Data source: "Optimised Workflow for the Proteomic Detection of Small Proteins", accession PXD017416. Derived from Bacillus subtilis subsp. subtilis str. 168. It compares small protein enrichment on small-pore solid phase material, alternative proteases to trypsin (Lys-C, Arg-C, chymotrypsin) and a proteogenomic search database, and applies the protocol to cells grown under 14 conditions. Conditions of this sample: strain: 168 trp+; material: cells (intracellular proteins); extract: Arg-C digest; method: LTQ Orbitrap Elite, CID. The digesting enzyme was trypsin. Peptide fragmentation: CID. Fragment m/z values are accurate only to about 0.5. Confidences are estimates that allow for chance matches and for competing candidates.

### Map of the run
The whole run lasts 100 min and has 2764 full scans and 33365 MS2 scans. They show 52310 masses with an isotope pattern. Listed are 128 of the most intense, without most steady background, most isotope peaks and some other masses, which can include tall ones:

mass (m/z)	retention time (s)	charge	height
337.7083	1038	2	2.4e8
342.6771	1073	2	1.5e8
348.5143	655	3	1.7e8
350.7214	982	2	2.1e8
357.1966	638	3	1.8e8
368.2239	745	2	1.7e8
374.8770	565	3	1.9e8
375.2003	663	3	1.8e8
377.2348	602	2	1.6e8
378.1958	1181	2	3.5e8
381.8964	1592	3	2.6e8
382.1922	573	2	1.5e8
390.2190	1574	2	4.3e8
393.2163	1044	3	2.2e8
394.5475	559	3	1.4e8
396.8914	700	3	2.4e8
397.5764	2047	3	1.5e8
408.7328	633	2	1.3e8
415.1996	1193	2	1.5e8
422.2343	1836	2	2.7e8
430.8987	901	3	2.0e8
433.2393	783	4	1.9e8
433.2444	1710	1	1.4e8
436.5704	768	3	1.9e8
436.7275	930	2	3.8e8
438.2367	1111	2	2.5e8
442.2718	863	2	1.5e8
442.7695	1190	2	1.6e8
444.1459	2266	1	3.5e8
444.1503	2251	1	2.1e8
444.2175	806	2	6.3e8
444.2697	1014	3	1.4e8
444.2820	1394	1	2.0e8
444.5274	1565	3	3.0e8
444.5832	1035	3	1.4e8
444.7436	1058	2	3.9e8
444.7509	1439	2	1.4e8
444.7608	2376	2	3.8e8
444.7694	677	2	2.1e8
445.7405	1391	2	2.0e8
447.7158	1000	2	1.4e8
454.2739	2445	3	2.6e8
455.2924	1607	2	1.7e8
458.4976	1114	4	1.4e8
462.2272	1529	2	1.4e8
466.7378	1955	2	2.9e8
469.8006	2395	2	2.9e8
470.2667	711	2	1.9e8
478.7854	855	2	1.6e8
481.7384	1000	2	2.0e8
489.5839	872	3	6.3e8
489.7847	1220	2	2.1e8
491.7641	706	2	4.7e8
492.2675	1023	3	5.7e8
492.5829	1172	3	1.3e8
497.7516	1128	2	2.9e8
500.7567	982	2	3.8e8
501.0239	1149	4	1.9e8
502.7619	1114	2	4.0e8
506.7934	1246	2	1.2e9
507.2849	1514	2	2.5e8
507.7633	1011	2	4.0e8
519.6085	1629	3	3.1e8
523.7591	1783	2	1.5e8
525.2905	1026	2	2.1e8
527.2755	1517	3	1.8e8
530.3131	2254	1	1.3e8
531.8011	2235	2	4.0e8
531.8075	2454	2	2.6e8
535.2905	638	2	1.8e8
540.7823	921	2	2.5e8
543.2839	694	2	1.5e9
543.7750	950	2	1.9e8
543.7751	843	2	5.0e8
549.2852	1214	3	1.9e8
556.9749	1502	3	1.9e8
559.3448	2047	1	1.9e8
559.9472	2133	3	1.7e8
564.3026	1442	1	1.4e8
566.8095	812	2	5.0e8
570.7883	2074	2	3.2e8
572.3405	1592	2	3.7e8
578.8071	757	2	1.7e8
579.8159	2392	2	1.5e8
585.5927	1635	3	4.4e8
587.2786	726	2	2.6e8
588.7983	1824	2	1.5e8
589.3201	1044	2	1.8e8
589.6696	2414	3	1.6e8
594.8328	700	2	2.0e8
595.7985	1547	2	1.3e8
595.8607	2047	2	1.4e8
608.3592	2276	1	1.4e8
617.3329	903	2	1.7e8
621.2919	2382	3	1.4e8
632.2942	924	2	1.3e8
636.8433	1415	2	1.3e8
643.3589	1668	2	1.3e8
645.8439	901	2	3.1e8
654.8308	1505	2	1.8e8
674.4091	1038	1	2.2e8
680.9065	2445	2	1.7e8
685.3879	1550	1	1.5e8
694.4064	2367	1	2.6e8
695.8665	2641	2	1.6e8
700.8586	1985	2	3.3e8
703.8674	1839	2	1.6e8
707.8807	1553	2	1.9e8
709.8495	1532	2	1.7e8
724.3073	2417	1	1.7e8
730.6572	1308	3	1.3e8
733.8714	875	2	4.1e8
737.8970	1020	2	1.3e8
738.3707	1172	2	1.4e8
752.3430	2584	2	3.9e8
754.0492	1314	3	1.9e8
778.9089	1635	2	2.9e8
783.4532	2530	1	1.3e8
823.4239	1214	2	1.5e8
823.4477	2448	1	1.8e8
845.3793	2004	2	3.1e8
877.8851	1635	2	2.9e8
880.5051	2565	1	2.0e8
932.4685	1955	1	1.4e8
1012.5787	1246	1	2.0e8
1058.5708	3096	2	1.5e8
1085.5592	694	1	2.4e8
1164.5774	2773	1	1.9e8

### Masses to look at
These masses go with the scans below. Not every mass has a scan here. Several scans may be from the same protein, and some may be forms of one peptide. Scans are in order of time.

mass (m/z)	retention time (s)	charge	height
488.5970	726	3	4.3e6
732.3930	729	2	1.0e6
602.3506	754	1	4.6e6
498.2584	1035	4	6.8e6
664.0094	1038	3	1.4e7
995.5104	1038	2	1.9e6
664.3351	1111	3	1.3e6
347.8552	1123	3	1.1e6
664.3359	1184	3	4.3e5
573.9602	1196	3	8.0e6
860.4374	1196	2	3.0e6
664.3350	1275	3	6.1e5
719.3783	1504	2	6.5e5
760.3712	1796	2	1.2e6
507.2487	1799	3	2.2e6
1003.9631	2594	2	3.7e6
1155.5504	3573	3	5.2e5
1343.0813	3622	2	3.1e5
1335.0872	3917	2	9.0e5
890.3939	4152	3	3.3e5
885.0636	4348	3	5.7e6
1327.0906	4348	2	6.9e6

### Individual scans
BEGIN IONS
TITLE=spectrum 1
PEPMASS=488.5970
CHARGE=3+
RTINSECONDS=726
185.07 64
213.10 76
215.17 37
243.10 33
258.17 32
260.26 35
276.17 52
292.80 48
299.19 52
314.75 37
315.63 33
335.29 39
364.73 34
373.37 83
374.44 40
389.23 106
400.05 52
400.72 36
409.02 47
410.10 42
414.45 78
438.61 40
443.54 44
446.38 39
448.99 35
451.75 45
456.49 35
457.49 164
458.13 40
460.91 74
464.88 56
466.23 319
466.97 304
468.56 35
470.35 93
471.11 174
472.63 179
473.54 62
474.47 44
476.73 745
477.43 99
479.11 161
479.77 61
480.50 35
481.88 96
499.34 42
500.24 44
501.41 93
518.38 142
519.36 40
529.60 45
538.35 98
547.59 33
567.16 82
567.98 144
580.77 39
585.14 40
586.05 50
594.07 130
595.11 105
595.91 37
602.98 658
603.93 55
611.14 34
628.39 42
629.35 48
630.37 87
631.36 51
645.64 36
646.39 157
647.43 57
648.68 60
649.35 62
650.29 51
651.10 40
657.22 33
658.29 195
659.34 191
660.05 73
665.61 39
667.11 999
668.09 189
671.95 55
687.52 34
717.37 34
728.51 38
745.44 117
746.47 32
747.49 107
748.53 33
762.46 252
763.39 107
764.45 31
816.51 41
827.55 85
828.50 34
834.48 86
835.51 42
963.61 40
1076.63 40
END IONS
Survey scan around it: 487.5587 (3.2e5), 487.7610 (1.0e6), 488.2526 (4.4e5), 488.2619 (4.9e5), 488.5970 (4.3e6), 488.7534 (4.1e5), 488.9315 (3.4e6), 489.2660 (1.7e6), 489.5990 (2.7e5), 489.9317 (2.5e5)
Peak annotations: 276.17 [y2]; 389.23 [y3]; 518.38 [y4]; 646.39 [y5]; 747.49 [y6]; 834.48 [y7]; 963.61 [y8]; 1076.63 [y9]; 602.98 [y10++]; 667.11 [y11++]; 260.26 [b2]; 501.41 [b4]; 630.37 [b5]; 717.37 [b6]; 538.35 [b9++]; 594.07 [y10-H2O++]; 519.36 [y4 13C]; 647.43 [y5 13C]; 748.53 [y6 13C]; 835.51 [y7 13C]
Possible identities:
- MKKIESTQELEK, 0.99
Source protein: Thioredoxin-like protein YtpP (ytpP, O34357)

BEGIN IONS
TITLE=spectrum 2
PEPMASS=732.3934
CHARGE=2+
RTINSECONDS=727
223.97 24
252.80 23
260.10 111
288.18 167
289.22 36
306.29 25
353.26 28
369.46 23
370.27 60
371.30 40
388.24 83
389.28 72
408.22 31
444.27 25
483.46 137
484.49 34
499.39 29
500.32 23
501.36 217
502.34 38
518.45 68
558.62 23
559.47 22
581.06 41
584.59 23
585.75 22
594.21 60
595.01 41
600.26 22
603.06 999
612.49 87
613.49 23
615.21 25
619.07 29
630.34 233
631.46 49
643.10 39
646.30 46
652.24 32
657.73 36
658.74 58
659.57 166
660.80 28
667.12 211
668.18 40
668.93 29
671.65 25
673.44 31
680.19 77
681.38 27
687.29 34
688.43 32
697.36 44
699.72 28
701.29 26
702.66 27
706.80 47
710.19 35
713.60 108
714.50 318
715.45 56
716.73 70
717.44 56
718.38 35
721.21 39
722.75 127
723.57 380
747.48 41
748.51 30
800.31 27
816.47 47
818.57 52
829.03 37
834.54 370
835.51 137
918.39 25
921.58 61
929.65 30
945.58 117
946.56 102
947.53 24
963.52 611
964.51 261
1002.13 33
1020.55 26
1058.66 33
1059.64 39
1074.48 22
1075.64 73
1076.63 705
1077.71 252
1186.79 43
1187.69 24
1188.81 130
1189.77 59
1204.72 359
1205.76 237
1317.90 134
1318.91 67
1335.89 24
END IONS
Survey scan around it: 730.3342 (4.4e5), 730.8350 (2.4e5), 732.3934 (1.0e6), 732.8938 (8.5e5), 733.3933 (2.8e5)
Same neutral mass as scan 1, in a different charge state and at about the same time. Shared peaks include that scan's y4, y5, y6, y7, y8, y9, y10++ and y11++.
Peak annotations: 389.28 [y3]; 518.45 [y4]; 646.30 [y5]; 747.48 [y6]; 834.54 [y7]; 963.52 [y8]; 1076.63 [y9]; 1204.72 [y10]; 603.06 [y10++]; 667.12 [y11++]; 260.10 [b2]; 388.24 [b3]; 501.36 [b4]; 630.34 [b5]; 717.44 [b6]; 818.57 [b7]; 1075.64 [b9]; 1188.81 [b10]; 1317.90 [b11]; 659.57 [b11++]; 816.47 [y7-H2O]; 945.58 [y8-H2O]; 1059.64 [y9-NH3]; 1186.79 [y10-H2O]; 370.27 [b3-H2O]; 483.46 [b4-H2O]; 612.49 [b5-H2O]; 723.57 [precursor-H2O++]; 502.34 [b4 13C]; 631.46 [b5 13C]; 835.51 [y7 13C]; 964.51 [y8 13C]; 1077.71 [y9 13C]; 1189.77 [b10 13C]; 1205.76 [y10 13C]; 1318.91 [b11 13C]
Possible identities:
- MKKIESTQELEK, 0.99
Source protein: Thioredoxin-like protein YtpP (ytpP, O34357)

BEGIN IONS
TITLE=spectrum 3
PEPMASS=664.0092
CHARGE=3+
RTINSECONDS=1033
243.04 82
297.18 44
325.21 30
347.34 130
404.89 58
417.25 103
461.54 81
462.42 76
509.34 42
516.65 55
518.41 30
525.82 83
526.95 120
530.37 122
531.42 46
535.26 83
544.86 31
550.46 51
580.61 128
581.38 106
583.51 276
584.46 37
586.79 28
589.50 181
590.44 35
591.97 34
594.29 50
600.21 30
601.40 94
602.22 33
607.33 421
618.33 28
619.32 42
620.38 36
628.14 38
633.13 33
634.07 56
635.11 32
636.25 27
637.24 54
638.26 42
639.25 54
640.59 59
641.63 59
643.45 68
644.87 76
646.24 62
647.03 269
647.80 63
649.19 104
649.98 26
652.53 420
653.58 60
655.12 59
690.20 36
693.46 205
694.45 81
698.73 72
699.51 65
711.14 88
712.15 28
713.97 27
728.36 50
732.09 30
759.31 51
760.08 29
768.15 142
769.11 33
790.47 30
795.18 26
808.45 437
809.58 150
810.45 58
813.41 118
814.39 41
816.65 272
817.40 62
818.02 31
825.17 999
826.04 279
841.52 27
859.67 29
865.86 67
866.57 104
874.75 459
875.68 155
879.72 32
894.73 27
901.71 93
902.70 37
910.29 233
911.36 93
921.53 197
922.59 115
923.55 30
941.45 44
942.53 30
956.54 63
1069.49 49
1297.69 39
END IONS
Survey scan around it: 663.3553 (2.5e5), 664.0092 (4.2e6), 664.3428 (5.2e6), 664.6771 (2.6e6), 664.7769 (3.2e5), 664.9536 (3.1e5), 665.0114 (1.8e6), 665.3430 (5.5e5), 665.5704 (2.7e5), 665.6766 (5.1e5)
Peak annotations: 417.25 [y3]; 530.37 [y4]; 693.46 [y5]; 347.34 [y5++]; 808.45 [y6]; 921.53 [y7]; 461.54 [y7++]; 589.50 [y9++]; 647.03 [y10++]; 711.14 [y11++]; 768.15 [y12++]; 825.17 [y13++]; 874.75 [y14++]; 910.29 [y15++]; 607.33 [y15+++]; 243.04 [b3]; 813.41 [b8]; 941.45 [b9]; 1069.49 [b10]; 535.26 [b10++]; 591.97 [b11++]; 1297.69 [b12]; 649.19 [b12++]; 790.47 [y6-H2O]; 325.21 [b4-NH3]; 531.42 [y4 13C]; 694.45 [y5 13C]; 809.58 [y6 13C]; 814.39 [b8 13C]; 922.59 [y7 13C]; 942.53 [b9 13C]
Possible identities:
- GNAVNNKDQQIDYLKNR, 0.99
Source protein: Uncharacterized protein YfjT (yfjT, O35041)

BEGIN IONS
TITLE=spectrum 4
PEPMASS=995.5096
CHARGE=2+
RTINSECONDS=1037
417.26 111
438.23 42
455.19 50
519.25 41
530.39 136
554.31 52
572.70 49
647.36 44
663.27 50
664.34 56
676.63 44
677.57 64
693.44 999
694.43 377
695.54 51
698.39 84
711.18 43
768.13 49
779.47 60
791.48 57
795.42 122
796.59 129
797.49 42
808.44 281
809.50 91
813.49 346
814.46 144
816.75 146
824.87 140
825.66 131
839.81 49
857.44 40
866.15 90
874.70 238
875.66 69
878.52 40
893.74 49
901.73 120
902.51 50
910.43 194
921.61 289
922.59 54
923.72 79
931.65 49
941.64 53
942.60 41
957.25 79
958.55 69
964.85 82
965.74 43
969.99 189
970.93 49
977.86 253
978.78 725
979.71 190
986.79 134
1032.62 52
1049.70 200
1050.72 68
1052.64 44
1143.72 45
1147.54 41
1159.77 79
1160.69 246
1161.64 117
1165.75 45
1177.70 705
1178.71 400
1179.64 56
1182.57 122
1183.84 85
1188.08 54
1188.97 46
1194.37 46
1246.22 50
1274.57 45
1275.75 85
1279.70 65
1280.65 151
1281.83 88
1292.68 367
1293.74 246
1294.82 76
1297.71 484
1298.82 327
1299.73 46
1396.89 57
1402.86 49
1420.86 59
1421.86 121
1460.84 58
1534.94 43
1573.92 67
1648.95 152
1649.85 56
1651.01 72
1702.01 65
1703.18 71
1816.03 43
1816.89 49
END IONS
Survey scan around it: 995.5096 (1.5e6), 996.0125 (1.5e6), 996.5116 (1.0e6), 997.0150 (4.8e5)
Same neutral mass as scan 3, in a different charge state and at about the same time. Recurring here: that scan's y3, y4, y5, y6, y7, y12++, y13++ and y14++.
Peak annotations: 417.26 [y3]; 530.39 [y4]; 693.44 [y5]; 808.44 [y6]; 921.61 [y7]; 1049.70 [y8]; 1177.70 [y9]; 1292.68 [y10]; 1420.86 [y11]; 1534.94 [y12]; 768.13 [y12++]; 1648.95 [y13]; 824.87 [y13++]; 874.70 [y14++]; 698.39 [b7]; 813.49 [b8]; 941.64 [b9]; 1182.57 [b11]; 1297.71 [b12]; 1460.84 [b13]; 1573.92 [b14]; 1702.01 [b15]; 1816.03 [b16]; 791.48 [y6-NH3]; 1032.62 [y8-NH3]; 1159.77 [y9-H2O]; 1160.69 [y9-NH3]; 1275.75 [y10-NH3]; 1402.86 [y11-H2O]; 438.23 [b5-H2O]; 795.42 [b8-H2O]; 1052.64 [b10-NH3]; 1279.70 [b12-H2O]; 1280.65 [b12-NH3]; 986.79 [precursor-H2O++]; 694.43 [y5 13C]; 809.50 [y6 13C]; 814.46 [b8 13C]; 922.59 [y7 13C]; 1050.72 [y8 13C]; 1161.64 [y9-NH3 13C]; 1178.71 [y9 13C]; 1281.83 [b12-NH3 13C]; 1293.74 [y10 13C]; 1298.82 [b12 13C]; 1649.85 [y13 13C]; 1703.18 [b15 13C]; 1816.89 [b16 13C]
Possible identities:
- GNAVNNKDQQIDYLKNR, 0.99
Source protein: Uncharacterized protein YfjT (yfjT, O35041)

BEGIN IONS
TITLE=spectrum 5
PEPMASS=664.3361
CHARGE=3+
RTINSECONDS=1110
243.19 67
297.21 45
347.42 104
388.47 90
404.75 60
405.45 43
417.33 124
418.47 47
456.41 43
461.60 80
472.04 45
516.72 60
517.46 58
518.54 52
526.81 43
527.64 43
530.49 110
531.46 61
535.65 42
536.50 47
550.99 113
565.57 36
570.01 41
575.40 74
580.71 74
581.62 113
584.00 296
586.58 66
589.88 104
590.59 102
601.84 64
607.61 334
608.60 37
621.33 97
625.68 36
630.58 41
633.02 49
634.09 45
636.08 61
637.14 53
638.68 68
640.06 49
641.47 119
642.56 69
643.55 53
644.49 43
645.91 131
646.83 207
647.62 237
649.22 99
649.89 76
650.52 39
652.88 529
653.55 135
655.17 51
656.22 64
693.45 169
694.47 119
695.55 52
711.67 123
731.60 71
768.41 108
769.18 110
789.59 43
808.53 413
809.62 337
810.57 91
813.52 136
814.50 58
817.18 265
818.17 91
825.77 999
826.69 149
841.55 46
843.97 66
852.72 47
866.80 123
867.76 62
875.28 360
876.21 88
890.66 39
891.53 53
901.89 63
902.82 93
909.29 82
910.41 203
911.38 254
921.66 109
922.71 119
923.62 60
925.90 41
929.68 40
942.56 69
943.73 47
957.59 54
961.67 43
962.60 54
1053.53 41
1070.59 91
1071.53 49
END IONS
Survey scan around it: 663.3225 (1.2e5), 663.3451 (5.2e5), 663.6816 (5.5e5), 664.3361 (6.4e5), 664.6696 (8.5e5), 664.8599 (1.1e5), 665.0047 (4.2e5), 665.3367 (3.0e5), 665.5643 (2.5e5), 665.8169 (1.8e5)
Against scan 3, the neutral mass is about 0.98 Da heavier. Recurring here: scan 3's y5++, y6, y7, y7++, y9++, y12++, y15++ and y15+++.
Peak annotations: 417.33 [y3]; 530.49 [y4]; 693.45 [y5]; 347.42 [y5++]; 808.53 [y6]; 921.66 [y7]; 461.60 [y7++]; 589.88 [y9++]; 647.62 [y10++]; 711.67 [y11++]; 768.41 [y12++]; 825.77 [y13++]; 550.99 [y13+++]; 875.28 [y14++]; 910.41 [y15++]; 607.61 [y15+++]; 243.19 [b3]; 456.41 [b5]; 813.52 [b8]; 942.56 [b9]; 1070.59 [b10]; 909.29 [b16++]; 418.47 [y3 13C]; 814.50 [b8 13C]; 943.73 [b9 13C]; 1071.53 [b10 13C]
Possible identities:
- GNAVNNKDQ(deam)QIDYLKNR, 0.60
- GNAVNNKDQQ(deam)IDYLKNR, 0.30
The peaks do not settle the modification site.
Source protein: Uncharacterized protein YfjT (yfjT, O35041)

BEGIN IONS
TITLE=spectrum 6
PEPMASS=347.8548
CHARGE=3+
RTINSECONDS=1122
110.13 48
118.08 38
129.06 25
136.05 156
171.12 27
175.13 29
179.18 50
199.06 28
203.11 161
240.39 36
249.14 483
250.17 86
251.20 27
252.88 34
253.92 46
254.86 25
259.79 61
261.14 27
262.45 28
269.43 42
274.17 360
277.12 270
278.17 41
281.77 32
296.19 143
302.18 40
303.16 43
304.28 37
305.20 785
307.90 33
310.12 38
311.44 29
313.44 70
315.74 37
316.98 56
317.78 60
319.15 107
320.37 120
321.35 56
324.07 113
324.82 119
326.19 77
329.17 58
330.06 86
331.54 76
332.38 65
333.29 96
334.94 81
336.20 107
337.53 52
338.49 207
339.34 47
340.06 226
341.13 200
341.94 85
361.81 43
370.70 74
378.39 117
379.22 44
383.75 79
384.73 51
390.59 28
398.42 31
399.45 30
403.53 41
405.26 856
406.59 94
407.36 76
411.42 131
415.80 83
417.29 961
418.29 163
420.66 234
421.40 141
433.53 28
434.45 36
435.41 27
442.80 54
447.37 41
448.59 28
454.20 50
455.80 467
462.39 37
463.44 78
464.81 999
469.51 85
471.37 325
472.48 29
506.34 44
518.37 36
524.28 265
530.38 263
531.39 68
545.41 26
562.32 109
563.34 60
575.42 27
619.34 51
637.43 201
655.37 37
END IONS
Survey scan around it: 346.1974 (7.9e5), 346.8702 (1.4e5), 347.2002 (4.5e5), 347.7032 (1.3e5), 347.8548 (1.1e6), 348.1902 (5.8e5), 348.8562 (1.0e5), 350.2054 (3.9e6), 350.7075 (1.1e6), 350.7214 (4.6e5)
Peak annotations: 175.13 [y1]; 274.17 [y2]; 405.26 [y3]; 203.11 [y3++]; 518.37 [y4]; 575.42 [y5]; 464.81 [y8++]; 524.28 [b5]; 637.43 [b6]; 319.15 [b6++]; 110.13 [Imm-H]
Possible identities:
- IDHTGIMVR, 0.99
Source protein: Uncharacterized protein YwbC (ywbC, P39586)

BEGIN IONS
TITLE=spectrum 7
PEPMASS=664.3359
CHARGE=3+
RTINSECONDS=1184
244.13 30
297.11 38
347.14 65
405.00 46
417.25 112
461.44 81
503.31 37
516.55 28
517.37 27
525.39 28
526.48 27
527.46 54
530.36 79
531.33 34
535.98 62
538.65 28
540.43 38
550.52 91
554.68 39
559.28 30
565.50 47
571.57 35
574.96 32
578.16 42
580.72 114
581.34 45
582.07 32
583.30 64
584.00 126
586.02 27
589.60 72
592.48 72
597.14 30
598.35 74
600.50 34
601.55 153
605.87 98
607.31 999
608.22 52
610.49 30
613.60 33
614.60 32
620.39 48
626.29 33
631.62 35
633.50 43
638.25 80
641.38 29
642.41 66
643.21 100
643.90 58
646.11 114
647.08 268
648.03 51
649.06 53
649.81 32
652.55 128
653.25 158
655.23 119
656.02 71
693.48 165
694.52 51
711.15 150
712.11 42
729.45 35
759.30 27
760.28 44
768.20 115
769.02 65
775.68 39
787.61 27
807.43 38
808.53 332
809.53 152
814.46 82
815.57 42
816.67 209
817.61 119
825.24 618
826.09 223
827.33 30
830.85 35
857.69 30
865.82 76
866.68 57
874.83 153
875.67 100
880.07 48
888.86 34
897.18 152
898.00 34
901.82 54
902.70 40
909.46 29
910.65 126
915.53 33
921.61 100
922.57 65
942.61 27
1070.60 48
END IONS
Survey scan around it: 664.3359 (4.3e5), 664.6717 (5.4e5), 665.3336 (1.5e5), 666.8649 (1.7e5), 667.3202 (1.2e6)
Against scan 3, the neutral mass is about 0.98 Da heavier. Shared peaks include scan 3's y7, y7++, y10++, y11++, y13++, y14++, y15++ and y15+++.
Peak annotations: 417.25 [y3]; 530.36 [y4]; 693.48 [y5]; 808.53 [y6]; 921.61 [y7]; 461.44 [y7++]; 647.08 [y10++]; 711.15 [y11++]; 825.24 [y13++]; 874.83 [y14++]; 910.65 [y15++]; 607.31 [y15+++]; 814.46 [b8]; 942.61 [b9]; 1070.60 [b10]; 816.67 [y13-H2O++]; 531.33 [y4 13C]; 694.52 [y5 13C]; 809.53 [y6 13C]; 815.57 [b8 13C]; 922.57 [y7 13C]
Possible identities:
- GNAVNN(deam)KDQQIDYLKNR, 0.50
- GNAVN(deam)NKDQQIDYLKNR, 0.25
- GNAVNNKDQ(deam)QIDYLKNR, 0.10
- GN(deam)AVNNKDQQIDYLKNR, 0.05
The peaks do not settle the modification site.
Source protein: Uncharacterized protein YfjT (yfjT, O35041)

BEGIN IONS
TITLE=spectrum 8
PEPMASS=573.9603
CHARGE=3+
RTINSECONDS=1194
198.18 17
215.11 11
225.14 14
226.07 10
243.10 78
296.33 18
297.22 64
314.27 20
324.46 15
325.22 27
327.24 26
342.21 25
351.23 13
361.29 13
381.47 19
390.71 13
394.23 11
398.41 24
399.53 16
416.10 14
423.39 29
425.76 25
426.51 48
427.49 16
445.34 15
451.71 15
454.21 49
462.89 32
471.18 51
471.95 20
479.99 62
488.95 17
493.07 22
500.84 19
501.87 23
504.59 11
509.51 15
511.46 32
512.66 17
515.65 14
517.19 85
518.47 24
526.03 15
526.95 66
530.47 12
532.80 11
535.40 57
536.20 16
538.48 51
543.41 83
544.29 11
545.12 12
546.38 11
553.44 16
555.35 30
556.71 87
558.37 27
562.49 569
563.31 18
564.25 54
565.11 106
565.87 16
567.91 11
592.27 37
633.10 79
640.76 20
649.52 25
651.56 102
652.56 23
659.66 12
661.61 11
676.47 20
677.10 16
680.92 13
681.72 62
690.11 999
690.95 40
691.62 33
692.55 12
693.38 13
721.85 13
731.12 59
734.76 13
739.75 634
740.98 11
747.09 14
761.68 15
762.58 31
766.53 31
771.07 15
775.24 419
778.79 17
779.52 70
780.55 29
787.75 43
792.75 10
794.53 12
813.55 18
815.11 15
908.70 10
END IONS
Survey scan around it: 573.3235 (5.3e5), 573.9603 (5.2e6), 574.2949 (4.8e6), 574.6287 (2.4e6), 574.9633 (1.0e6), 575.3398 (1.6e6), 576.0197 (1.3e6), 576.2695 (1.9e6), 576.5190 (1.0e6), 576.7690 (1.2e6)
Relative to scan 4, this peptide measures about 270.15 Da lighter. Moved by the same mass, divided by the ion's charge: that scan's y5 to 423.39 (y3 here), y6 to 538.48 (y4 here), y7 to 651.56 (y5 here), y8 to 779.52 (y6 here), y12++ to 633.10 (y10++ here).
Peak annotations: 423.39 [y3]; 538.48 [y4]; 651.56 [y5]; 779.52 [y6]; 633.10 [y10++]; 690.11 [y11++]; 739.75 [y12++]; 775.24 [y13++]; 517.19 [y13+++]; 342.21 [b4]; 535.40 [b10++]; 649.52 [b12++]; 325.22 [b4-NH3]; 652.56 [y5 13C]; 780.55 [y6 13C]
Possible identities:
- GNAVNNKDQQIDYLK, 0.99
Source protein: Uncharacterized protein YfjT (yfjT, O35041)

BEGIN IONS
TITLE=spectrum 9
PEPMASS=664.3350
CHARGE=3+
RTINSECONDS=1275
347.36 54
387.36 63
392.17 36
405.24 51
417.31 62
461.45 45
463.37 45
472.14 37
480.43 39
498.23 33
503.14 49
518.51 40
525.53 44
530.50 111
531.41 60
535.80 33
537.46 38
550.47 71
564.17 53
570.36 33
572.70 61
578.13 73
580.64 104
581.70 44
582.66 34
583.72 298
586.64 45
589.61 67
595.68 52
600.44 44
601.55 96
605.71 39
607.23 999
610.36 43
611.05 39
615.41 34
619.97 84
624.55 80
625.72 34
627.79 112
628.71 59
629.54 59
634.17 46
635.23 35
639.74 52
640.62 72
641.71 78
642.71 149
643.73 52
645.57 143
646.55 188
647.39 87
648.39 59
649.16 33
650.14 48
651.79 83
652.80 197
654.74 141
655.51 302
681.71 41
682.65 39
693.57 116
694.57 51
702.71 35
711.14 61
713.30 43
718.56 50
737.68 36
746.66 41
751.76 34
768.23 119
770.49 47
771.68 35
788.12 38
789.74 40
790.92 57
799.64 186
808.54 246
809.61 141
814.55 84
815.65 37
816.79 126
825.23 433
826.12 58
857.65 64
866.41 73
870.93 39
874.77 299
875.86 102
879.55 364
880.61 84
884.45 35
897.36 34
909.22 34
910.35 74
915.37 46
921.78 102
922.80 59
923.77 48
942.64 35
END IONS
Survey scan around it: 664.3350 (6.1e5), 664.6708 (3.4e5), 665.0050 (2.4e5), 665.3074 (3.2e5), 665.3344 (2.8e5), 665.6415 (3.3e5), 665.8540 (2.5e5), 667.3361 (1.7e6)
Peak annotations: 417.31 [y3]; 530.50 [y4]; 693.57 [y5]; 808.54 [y6]; 921.78 [y7]; 825.23 [y13++]; 645.57 [y16+++]; 570.36 [b6]; 942.64 [b9]; 694.57 [y5 13C]; 809.61 [y6 13C]; 922.80 [y7 13C]
Possible identities:
- GNAVNNKDQ(deam)QIDYLKNR, 0.40
- GNAVNNKDQQ(deam)IDYLKNR, 0.25
- GNAVNN(deam)KDQQIDYLKNR, 0.15
- GNAVN(deam)NKDQQIDYLKNR, 0.10
The peaks do not settle the modification site.
Source protein: Uncharacterized protein YfjT (yfjT, O35041)

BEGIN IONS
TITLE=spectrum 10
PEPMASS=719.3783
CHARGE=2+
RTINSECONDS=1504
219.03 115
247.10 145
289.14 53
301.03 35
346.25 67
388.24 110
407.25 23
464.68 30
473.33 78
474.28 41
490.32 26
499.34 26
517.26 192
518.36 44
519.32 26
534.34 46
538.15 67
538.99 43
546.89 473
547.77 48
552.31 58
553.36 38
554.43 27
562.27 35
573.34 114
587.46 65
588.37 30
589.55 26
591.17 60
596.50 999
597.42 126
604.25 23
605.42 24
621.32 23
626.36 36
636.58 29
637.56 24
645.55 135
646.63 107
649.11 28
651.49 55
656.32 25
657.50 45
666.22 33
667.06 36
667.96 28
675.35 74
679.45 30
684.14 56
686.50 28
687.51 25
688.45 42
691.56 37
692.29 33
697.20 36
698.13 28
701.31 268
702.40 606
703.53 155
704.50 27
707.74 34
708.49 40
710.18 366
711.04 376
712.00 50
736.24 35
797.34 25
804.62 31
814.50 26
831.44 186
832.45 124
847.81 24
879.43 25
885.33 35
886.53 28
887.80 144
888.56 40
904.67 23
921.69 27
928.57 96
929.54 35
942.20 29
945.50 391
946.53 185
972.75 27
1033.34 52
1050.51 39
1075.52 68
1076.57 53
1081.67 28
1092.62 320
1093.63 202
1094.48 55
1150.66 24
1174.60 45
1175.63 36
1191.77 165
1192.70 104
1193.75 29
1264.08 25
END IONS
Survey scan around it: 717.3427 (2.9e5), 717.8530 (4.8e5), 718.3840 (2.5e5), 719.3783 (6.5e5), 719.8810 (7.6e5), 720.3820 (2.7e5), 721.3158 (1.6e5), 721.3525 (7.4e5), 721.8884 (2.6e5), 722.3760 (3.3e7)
Peak annotations: 289.14 [y2]; 388.24 [y3]; 517.26 [y4]; 702.40 [y6]; 831.44 [y7]; 945.50 [y8]; 1092.62 [y9]; 546.89 [y9++]; 1191.77 [y10]; 596.50 [y10++]; 247.10 [b2]; 346.25 [b3]; 1050.51 [b9]; 499.34 [y4-H2O]; 1075.52 [y9-NH3]; 1174.60 [y10-NH3]; 219.03 [a2]; 710.18 [precursor-H2O++]; 518.36 [y4 13C]; 703.53 [y6 13C]; 832.45 [y7 13C]; 946.53 [y8 13C]; 1076.57 [y9-NH3 13C]; 1093.63 [y9 13C]; 1175.63 [y10-NH3 13C]; 1192.70 [y10 13C]
Possible identities:
- FVVFNEGKEVNR, 0.99
Source protein: Thioredoxin-like protein YtpP (ytpP, O34357)

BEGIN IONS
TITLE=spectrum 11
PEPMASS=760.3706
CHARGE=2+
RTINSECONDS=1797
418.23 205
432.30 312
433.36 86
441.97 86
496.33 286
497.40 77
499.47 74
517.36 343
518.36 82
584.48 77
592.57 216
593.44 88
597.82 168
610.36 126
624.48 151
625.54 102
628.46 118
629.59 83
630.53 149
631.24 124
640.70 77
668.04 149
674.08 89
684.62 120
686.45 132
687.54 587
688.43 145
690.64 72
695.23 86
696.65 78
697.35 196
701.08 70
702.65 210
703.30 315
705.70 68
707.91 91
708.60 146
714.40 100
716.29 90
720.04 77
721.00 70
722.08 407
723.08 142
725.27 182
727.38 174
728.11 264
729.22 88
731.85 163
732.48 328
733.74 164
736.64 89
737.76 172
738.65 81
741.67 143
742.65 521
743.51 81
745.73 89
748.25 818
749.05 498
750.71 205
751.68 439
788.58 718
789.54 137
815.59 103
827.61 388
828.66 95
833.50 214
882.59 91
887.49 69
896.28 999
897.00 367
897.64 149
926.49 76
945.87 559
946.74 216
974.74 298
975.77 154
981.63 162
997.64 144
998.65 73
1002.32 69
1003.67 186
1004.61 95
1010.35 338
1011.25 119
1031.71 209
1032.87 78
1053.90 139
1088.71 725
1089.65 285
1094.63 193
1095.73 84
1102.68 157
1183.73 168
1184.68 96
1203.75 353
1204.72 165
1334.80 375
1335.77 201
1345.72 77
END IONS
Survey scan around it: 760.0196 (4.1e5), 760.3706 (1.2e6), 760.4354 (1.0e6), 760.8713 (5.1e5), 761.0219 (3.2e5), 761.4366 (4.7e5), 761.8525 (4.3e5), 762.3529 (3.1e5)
Peak annotations: 418.23 [y3]; 517.36 [y4]; 630.53 [y5]; 687.54 [y6]; 788.58 [y7]; 974.74 [y8]; 1031.71 [y9]; 1088.71 [y10]; 1203.75 [y11]; 1334.80 [y12]; 668.04 [y12++]; 432.30 [b4]; 732.48 [b7]; 833.50 [b8]; 1003.67 [b10]; 1102.68 [b11]; 1345.72 [b13]; 499.47 [y4-H2O]; 714.40 [b7-H2O]; 815.59 [b8-H2O]; 751.68 [precursor-H2O++]; 433.36 [b4 13C]; 688.43 [y6 13C]; 789.54 [y7 13C]; 975.77 [y8 13C]; 1004.61 [b10 13C]; 1032.87 [y9 13C]; 1089.65 [y10 13C]; 1204.72 [y11 13C]; 1335.77 [y12 13C]
Possible identities:
- GKMDGGWTGIVNER, 0.99
Source protein: Uncharacterized protein YndB (yndB, O31806)

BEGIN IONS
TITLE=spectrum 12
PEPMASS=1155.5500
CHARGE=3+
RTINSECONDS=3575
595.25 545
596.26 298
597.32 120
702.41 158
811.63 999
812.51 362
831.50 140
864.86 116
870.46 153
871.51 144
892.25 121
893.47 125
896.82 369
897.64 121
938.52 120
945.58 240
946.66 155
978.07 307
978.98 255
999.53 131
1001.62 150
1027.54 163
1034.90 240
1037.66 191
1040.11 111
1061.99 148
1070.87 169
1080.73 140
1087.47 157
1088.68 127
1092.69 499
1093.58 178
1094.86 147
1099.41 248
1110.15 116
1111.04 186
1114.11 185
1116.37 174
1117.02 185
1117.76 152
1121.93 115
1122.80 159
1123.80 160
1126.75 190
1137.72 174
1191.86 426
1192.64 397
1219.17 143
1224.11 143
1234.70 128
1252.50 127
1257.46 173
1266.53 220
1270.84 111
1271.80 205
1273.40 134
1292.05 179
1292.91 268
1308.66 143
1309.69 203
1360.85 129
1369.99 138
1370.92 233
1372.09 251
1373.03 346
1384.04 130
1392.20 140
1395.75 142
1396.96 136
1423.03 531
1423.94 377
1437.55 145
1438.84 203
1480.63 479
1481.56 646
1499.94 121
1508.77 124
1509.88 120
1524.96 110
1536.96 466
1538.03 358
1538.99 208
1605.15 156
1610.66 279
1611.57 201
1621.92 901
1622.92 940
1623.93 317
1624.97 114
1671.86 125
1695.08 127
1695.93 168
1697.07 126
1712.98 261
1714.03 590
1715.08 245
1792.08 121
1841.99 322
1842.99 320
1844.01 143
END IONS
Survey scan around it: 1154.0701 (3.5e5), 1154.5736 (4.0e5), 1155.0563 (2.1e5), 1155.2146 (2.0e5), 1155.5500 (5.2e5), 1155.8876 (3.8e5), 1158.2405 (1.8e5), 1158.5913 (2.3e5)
Peak annotations: 702.41 [y6]; 831.50 [y7]; 945.58 [y8]; 1092.69 [y9]; 1191.86 [y10]; 1524.96 [y13]; 1621.92 [y14]; 811.63 [y14++]; 1792.08 [y16]; 896.82 [y16++]; 978.07 [y17++]; 1034.90 [y18++]; 1099.41 [y19++]; 1423.03 [y24++]; 1480.63 [y25++]; 1536.96 [y26++]; 1610.66 [y27++]; 1080.73 [b9]; 1266.53 [b10]; 1395.75 [b11]; 1508.77 [b12]; 1671.86 [b13]; 1841.99 [b15]; 1087.47 [b18++]; 946.66 [y8 13C]; 1093.58 [y9 13C]; 1509.88 [b12 13C]; 1622.92 [y14 13C]; 1842.99 [b15 13C]
Possible identities:
- DKFIDTC(cam)AEWEIYGIPSFVVFNEGKEVNR at M+2, 0.80
- DKFIDTC(cam)AEWEIYGIPSFVVFN(deam)EGKEVNR at M+1, 0.20
Either deamidation, or the instrument picked a heavier isotope.
Source protein: Thioredoxin-like protein YtpP (ytpP, O34357)

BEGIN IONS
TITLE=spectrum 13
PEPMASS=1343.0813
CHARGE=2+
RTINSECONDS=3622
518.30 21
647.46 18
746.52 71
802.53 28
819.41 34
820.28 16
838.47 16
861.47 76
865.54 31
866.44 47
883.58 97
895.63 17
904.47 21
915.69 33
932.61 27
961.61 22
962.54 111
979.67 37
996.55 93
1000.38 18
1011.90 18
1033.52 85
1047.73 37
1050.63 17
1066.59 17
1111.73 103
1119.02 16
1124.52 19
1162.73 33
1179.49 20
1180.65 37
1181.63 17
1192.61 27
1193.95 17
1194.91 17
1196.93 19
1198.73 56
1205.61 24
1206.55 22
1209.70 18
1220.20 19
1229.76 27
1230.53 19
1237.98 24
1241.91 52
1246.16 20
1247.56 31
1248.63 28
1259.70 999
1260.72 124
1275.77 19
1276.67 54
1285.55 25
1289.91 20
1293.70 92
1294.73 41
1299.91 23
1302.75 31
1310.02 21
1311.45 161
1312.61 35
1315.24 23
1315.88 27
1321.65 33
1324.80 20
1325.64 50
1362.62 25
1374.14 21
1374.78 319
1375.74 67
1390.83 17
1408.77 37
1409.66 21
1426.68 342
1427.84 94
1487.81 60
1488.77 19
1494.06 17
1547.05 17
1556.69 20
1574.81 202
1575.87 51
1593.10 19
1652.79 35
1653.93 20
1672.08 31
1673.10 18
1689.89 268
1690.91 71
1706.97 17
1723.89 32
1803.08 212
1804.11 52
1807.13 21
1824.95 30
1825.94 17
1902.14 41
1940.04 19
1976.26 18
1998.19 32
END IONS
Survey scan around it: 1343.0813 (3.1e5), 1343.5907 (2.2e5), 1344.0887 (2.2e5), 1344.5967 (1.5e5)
Peak annotations: 518.30 [y4]; 647.46 [y5]; 746.52 [y6]; 861.47 [y7]; 962.54 [y8]; 1033.52 [y9]; 1162.73 [y10]; 1259.70 [y11]; 1374.78 [y12]; 1487.81 [y13]; 1574.81 [y14]; 1689.89 [y15]; 1803.08 [y16]; 1902.14 [y17]; 883.58 [b7]; 996.55 [b8]; 1111.73 [b9]; 1198.73 [b10]; 1311.45 [b11]; 1426.68 [b12]; 1652.79 [b14]; 1723.89 [b15]; 1824.95 [b16]; 1998.19 [y18-H2O]; 865.54 [b7-H2O]; 866.44 [b7-NH3]; 979.67 [b8-NH3]; 1180.65 [b10-H2O]; 1293.70 [b11-H2O]; 1408.77 [b12-H2O]; 1260.72 [y11 13C]; 1312.61 [b11 13C]; 1375.74 [y12 13C]; 1427.84 [b12 13C]; 1488.77 [y13 13C]; 1575.87 [y14 13C]; 1653.93 [b14 13C]; 1690.91 [y15 13C]; 1804.11 [y16 13C]; 1825.94 [b16 13C]
Possible identities:
- LDM(ox)FM(ox)NVIDSLDPEATDVEDIDR, 0.99
Source protein: Uncharacterized protein YfjT (yfjT, O35041)

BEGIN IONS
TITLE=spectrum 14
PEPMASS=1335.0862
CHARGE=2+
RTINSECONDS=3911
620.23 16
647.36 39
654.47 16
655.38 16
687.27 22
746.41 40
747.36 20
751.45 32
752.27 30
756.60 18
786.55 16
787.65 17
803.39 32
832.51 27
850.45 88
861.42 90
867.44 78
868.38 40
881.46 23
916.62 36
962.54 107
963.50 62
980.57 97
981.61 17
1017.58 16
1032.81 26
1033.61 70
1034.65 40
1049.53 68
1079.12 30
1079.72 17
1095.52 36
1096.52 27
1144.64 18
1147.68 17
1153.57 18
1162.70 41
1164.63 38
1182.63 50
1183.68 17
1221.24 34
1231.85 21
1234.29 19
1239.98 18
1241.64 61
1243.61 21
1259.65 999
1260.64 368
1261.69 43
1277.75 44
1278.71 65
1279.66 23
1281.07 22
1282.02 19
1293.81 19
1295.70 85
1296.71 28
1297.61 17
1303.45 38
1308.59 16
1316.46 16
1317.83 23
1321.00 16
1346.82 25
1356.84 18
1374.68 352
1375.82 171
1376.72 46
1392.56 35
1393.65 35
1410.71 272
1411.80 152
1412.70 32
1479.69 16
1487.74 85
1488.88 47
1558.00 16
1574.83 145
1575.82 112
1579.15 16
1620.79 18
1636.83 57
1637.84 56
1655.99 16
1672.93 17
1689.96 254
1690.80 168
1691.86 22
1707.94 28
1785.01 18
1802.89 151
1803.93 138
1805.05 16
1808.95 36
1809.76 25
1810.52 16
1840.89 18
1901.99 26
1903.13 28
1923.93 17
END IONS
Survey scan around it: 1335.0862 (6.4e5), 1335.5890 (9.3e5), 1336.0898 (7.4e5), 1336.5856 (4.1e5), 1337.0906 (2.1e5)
Relative to scan 13, this peptide measures about 15.99 Da lighter. The peaks in common include scan 13's y10, y11, y12, y13, y14, y15, y16 and y17. Shifted by that mass: scan 13's b7 to 867.44, b8 to 980.57, b9 to 1095.52, b10 to 1182.63, b11 to 1295.70.
Peak annotations: 647.36 [y5]; 746.41 [y6]; 861.42 [y7]; 1033.61 [y9]; 1162.70 [y10]; 1259.65 [y11]; 1374.68 [y12]; 1487.74 [y13]; 1574.83 [y14]; 1689.96 [y15]; 1802.89 [y16]; 1901.99 [y17]; 1221.24 [y21++]; 867.44 [b7]; 980.57 [b8]; 1095.52 [b9]; 1182.63 [b10]; 1295.70 [b11]; 1410.71 [b12]; 1636.83 [b14]; 1707.94 [b15]; 1808.95 [b16]; 1923.93 [b17]; 1241.64 [y11-H2O]; 751.45 [b6-NH3]; 850.45 [b7-NH3]; 1164.63 [b10-H2O]; 1277.75 [b11-H2O]; 962.54 [y8 or b8-H2O]; 747.36 [y6 13C]; 868.38 [b7 13C]; 981.61 [b8 13C]; 1034.65 [y9 13C]; 1096.52 [b9 13C]; 1183.68 [b10 13C]; 1260.64 [y11 13C]; 1296.71 [b11 13C]; 1375.82 [y12 13C]; 1411.80 [b12 13C]; 1488.88 [y13 13C]; 1575.82 [y14 13C]; 1637.84 [b14 13C]; 1803.93 [y16 13C]; 1809.76 [b16 13C]; 1903.13 [y17 13C]
Possible identities:
- LDM(ox)FMNVIDSLDPEATDVEDIDR, 0.80
- LDMFM(ox)NVIDSLDPEATDVEDIDR, 0.20
The peaks do not settle the modification site.
Source protein: Uncharacterized protein YfjT (yfjT, O35041)

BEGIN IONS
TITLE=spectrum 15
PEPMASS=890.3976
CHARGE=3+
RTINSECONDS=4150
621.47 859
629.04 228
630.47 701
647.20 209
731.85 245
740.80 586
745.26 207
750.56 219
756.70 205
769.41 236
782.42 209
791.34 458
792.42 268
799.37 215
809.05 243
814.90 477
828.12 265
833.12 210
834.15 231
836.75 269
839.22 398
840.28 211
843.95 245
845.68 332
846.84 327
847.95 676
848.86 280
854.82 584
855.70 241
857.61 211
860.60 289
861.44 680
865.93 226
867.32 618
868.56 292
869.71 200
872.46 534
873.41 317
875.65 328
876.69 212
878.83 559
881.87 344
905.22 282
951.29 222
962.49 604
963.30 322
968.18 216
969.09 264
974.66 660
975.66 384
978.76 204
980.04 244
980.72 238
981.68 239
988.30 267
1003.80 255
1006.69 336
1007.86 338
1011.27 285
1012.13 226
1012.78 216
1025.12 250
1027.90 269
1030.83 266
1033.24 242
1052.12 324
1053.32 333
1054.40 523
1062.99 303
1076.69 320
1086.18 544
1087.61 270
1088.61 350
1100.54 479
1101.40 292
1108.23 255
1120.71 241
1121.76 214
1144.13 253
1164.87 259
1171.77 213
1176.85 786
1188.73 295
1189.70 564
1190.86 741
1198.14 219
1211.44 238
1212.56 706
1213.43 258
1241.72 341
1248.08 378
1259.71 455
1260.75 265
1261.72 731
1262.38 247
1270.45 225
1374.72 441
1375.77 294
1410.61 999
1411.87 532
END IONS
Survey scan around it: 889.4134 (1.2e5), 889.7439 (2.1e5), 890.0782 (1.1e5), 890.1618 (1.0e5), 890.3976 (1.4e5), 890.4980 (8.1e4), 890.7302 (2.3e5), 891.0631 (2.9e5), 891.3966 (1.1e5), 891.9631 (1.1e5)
Peak annotations: 647.20 [y5]; 861.44 [y7]; 962.49 [y8]; 1259.71 [y11]; 630.47 [y11++]; 1374.72 [y12]; 867.32 [b7]; 1410.61 [b12]; 854.82 [b15++]; 905.22 [b16++]; 1076.69 [b19++]; 1190.86 [b21++]; 1248.08 [b22++]; 963.30 [y8 13C]; 1260.75 [y11 13C]; 1375.77 [y12 13C]
Possible identities:
- LDMFM(ox)NVIDSLDPEATDVEDIDR, 0.50
- LDM(ox)FMNVIDSLDPEATDVEDIDR, 0.40
The peaks do not settle the modification site.
Source protein: Uncharacterized protein YfjT (yfjT, O35041)

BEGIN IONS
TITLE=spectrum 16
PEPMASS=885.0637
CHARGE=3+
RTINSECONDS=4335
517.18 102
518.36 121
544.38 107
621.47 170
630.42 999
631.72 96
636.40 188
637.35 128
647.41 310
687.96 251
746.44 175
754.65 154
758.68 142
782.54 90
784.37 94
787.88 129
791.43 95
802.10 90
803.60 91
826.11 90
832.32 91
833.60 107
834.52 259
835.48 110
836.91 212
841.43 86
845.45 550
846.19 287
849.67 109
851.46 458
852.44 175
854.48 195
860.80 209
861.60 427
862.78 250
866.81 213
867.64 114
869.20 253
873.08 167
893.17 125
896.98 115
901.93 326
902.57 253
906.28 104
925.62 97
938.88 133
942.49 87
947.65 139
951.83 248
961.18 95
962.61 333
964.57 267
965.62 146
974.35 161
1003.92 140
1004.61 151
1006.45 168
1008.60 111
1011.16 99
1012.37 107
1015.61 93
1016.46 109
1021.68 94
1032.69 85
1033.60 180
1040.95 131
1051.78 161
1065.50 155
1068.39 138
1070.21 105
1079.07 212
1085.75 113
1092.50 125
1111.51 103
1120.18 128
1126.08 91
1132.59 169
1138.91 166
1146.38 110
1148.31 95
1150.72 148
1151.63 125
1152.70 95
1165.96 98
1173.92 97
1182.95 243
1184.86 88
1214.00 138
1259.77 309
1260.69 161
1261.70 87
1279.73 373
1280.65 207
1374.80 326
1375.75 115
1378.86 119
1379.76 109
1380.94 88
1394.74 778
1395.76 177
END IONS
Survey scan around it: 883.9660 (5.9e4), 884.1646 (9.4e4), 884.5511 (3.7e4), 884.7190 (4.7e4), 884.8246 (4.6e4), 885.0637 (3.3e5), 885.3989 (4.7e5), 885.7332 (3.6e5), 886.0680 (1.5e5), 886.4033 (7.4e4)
Compared with scan 13, this peptide measures about 31.98 Da lighter. Recurring here: that scan's y4, y5, y6, y7, y8, y9, y11 and y12. Moved by the same mass: scan 13's b7 to 851.46, b8 to 964.57, b11 to 1279.73, b12 to 1394.74.
Peak annotations: 518.36 [y4]; 647.41 [y5]; 746.44 [y6]; 861.60 [y7]; 962.61 [y8]; 1033.60 [y9]; 1259.77 [y11]; 630.42 [y11++]; 1374.80 [y12]; 687.96 [y12++]; 845.45 [y15++]; 901.93 [y16++]; 951.83 [y17++]; 1008.60 [y18++]; 851.46 [b7]; 964.57 [b8]; 1279.73 [b11]; 1394.74 [b12]; 896.98 [b16++]; 1126.08 [b20++]; 1015.61 [y9-H2O]; 852.44 [b7 13C]; 862.78 [y7 13C]; 965.62 [b8 13C]; 1260.69 [y11 13C]; 1280.65 [b11 13C]; 1375.75 [y12 13C]; 1395.76 [b12 13C]
Possible identities:
- LDMFMNVIDSLDPEATDVEDIDR, 0.99
Source protein: Uncharacterized protein YfjT (yfjT, O35041)

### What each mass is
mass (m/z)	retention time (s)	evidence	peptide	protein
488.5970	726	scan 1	MKKIESTQELEK	ytpP
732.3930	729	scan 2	MKKIESTQELEK	ytpP
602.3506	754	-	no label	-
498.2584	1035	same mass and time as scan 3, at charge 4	GNAVNNKDQQIDYLKNR	yfjT
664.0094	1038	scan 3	GNAVNNKDQQIDYLKNR	yfjT
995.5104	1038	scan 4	GNAVNNKDQQIDYLKNR	yfjT
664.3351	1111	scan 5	GNAVNNKDQ(deam)QIDYLKNR (site uncertain)	yfjT
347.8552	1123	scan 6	IDHTGIMVR	ywbC
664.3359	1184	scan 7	GNAVNN(deam)KDQQIDYLKNR (site uncertain)	yfjT
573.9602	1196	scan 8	GNAVNNKDQQIDYLK	yfjT
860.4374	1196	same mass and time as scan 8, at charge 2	GNAVNNKDQQIDYLK	yfjT
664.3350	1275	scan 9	GNAVNNKDQ(deam)QIDYLKNR (site uncertain)	yfjT
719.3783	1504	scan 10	FVVFNEGKEVNR	ytpP
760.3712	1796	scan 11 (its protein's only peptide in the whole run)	GKMDGGWTGIVNER	yndB (rests on one peptide)
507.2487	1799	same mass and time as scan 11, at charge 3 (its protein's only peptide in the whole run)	GKMDGGWTGIVNER	yndB (rests on one peptide)
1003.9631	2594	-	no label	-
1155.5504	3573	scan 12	DKFIDTC(cam)AEWEIYGIPSFVVFNEGKEVNR at M+2 (uncertain)	ytpP
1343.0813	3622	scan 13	LDM(ox)FM(ox)NVIDSLDPEATDVEDIDR	yfjT
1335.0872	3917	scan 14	LDM(ox)FMNVIDSLDPEATDVEDIDR (site uncertain)	yfjT
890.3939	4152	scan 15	LDMFM(ox)NVIDSLDPEATDVEDIDR (site uncertain)	yfjT
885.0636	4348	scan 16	LDMFMNVIDSLDPEATDVEDIDR	yfjT
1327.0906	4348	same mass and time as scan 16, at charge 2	LDMFMNVIDSLDPEATDVEDIDR	yfjT

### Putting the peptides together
- Scans 1, 2, 10 and 12: 3 peptides of Thioredoxin-like protein YtpP (ytpP, O34357). These scans cover residues 1-12 and 56-84 of its 107 residues.
- Scans 3, 4, 5, 7, 8, 9, 13, 14, 15 and 16: 3 peptides of Uncharacterized protein YfjT (yfjT, O35041). These scans cover residues 2-41 of its 61 residues.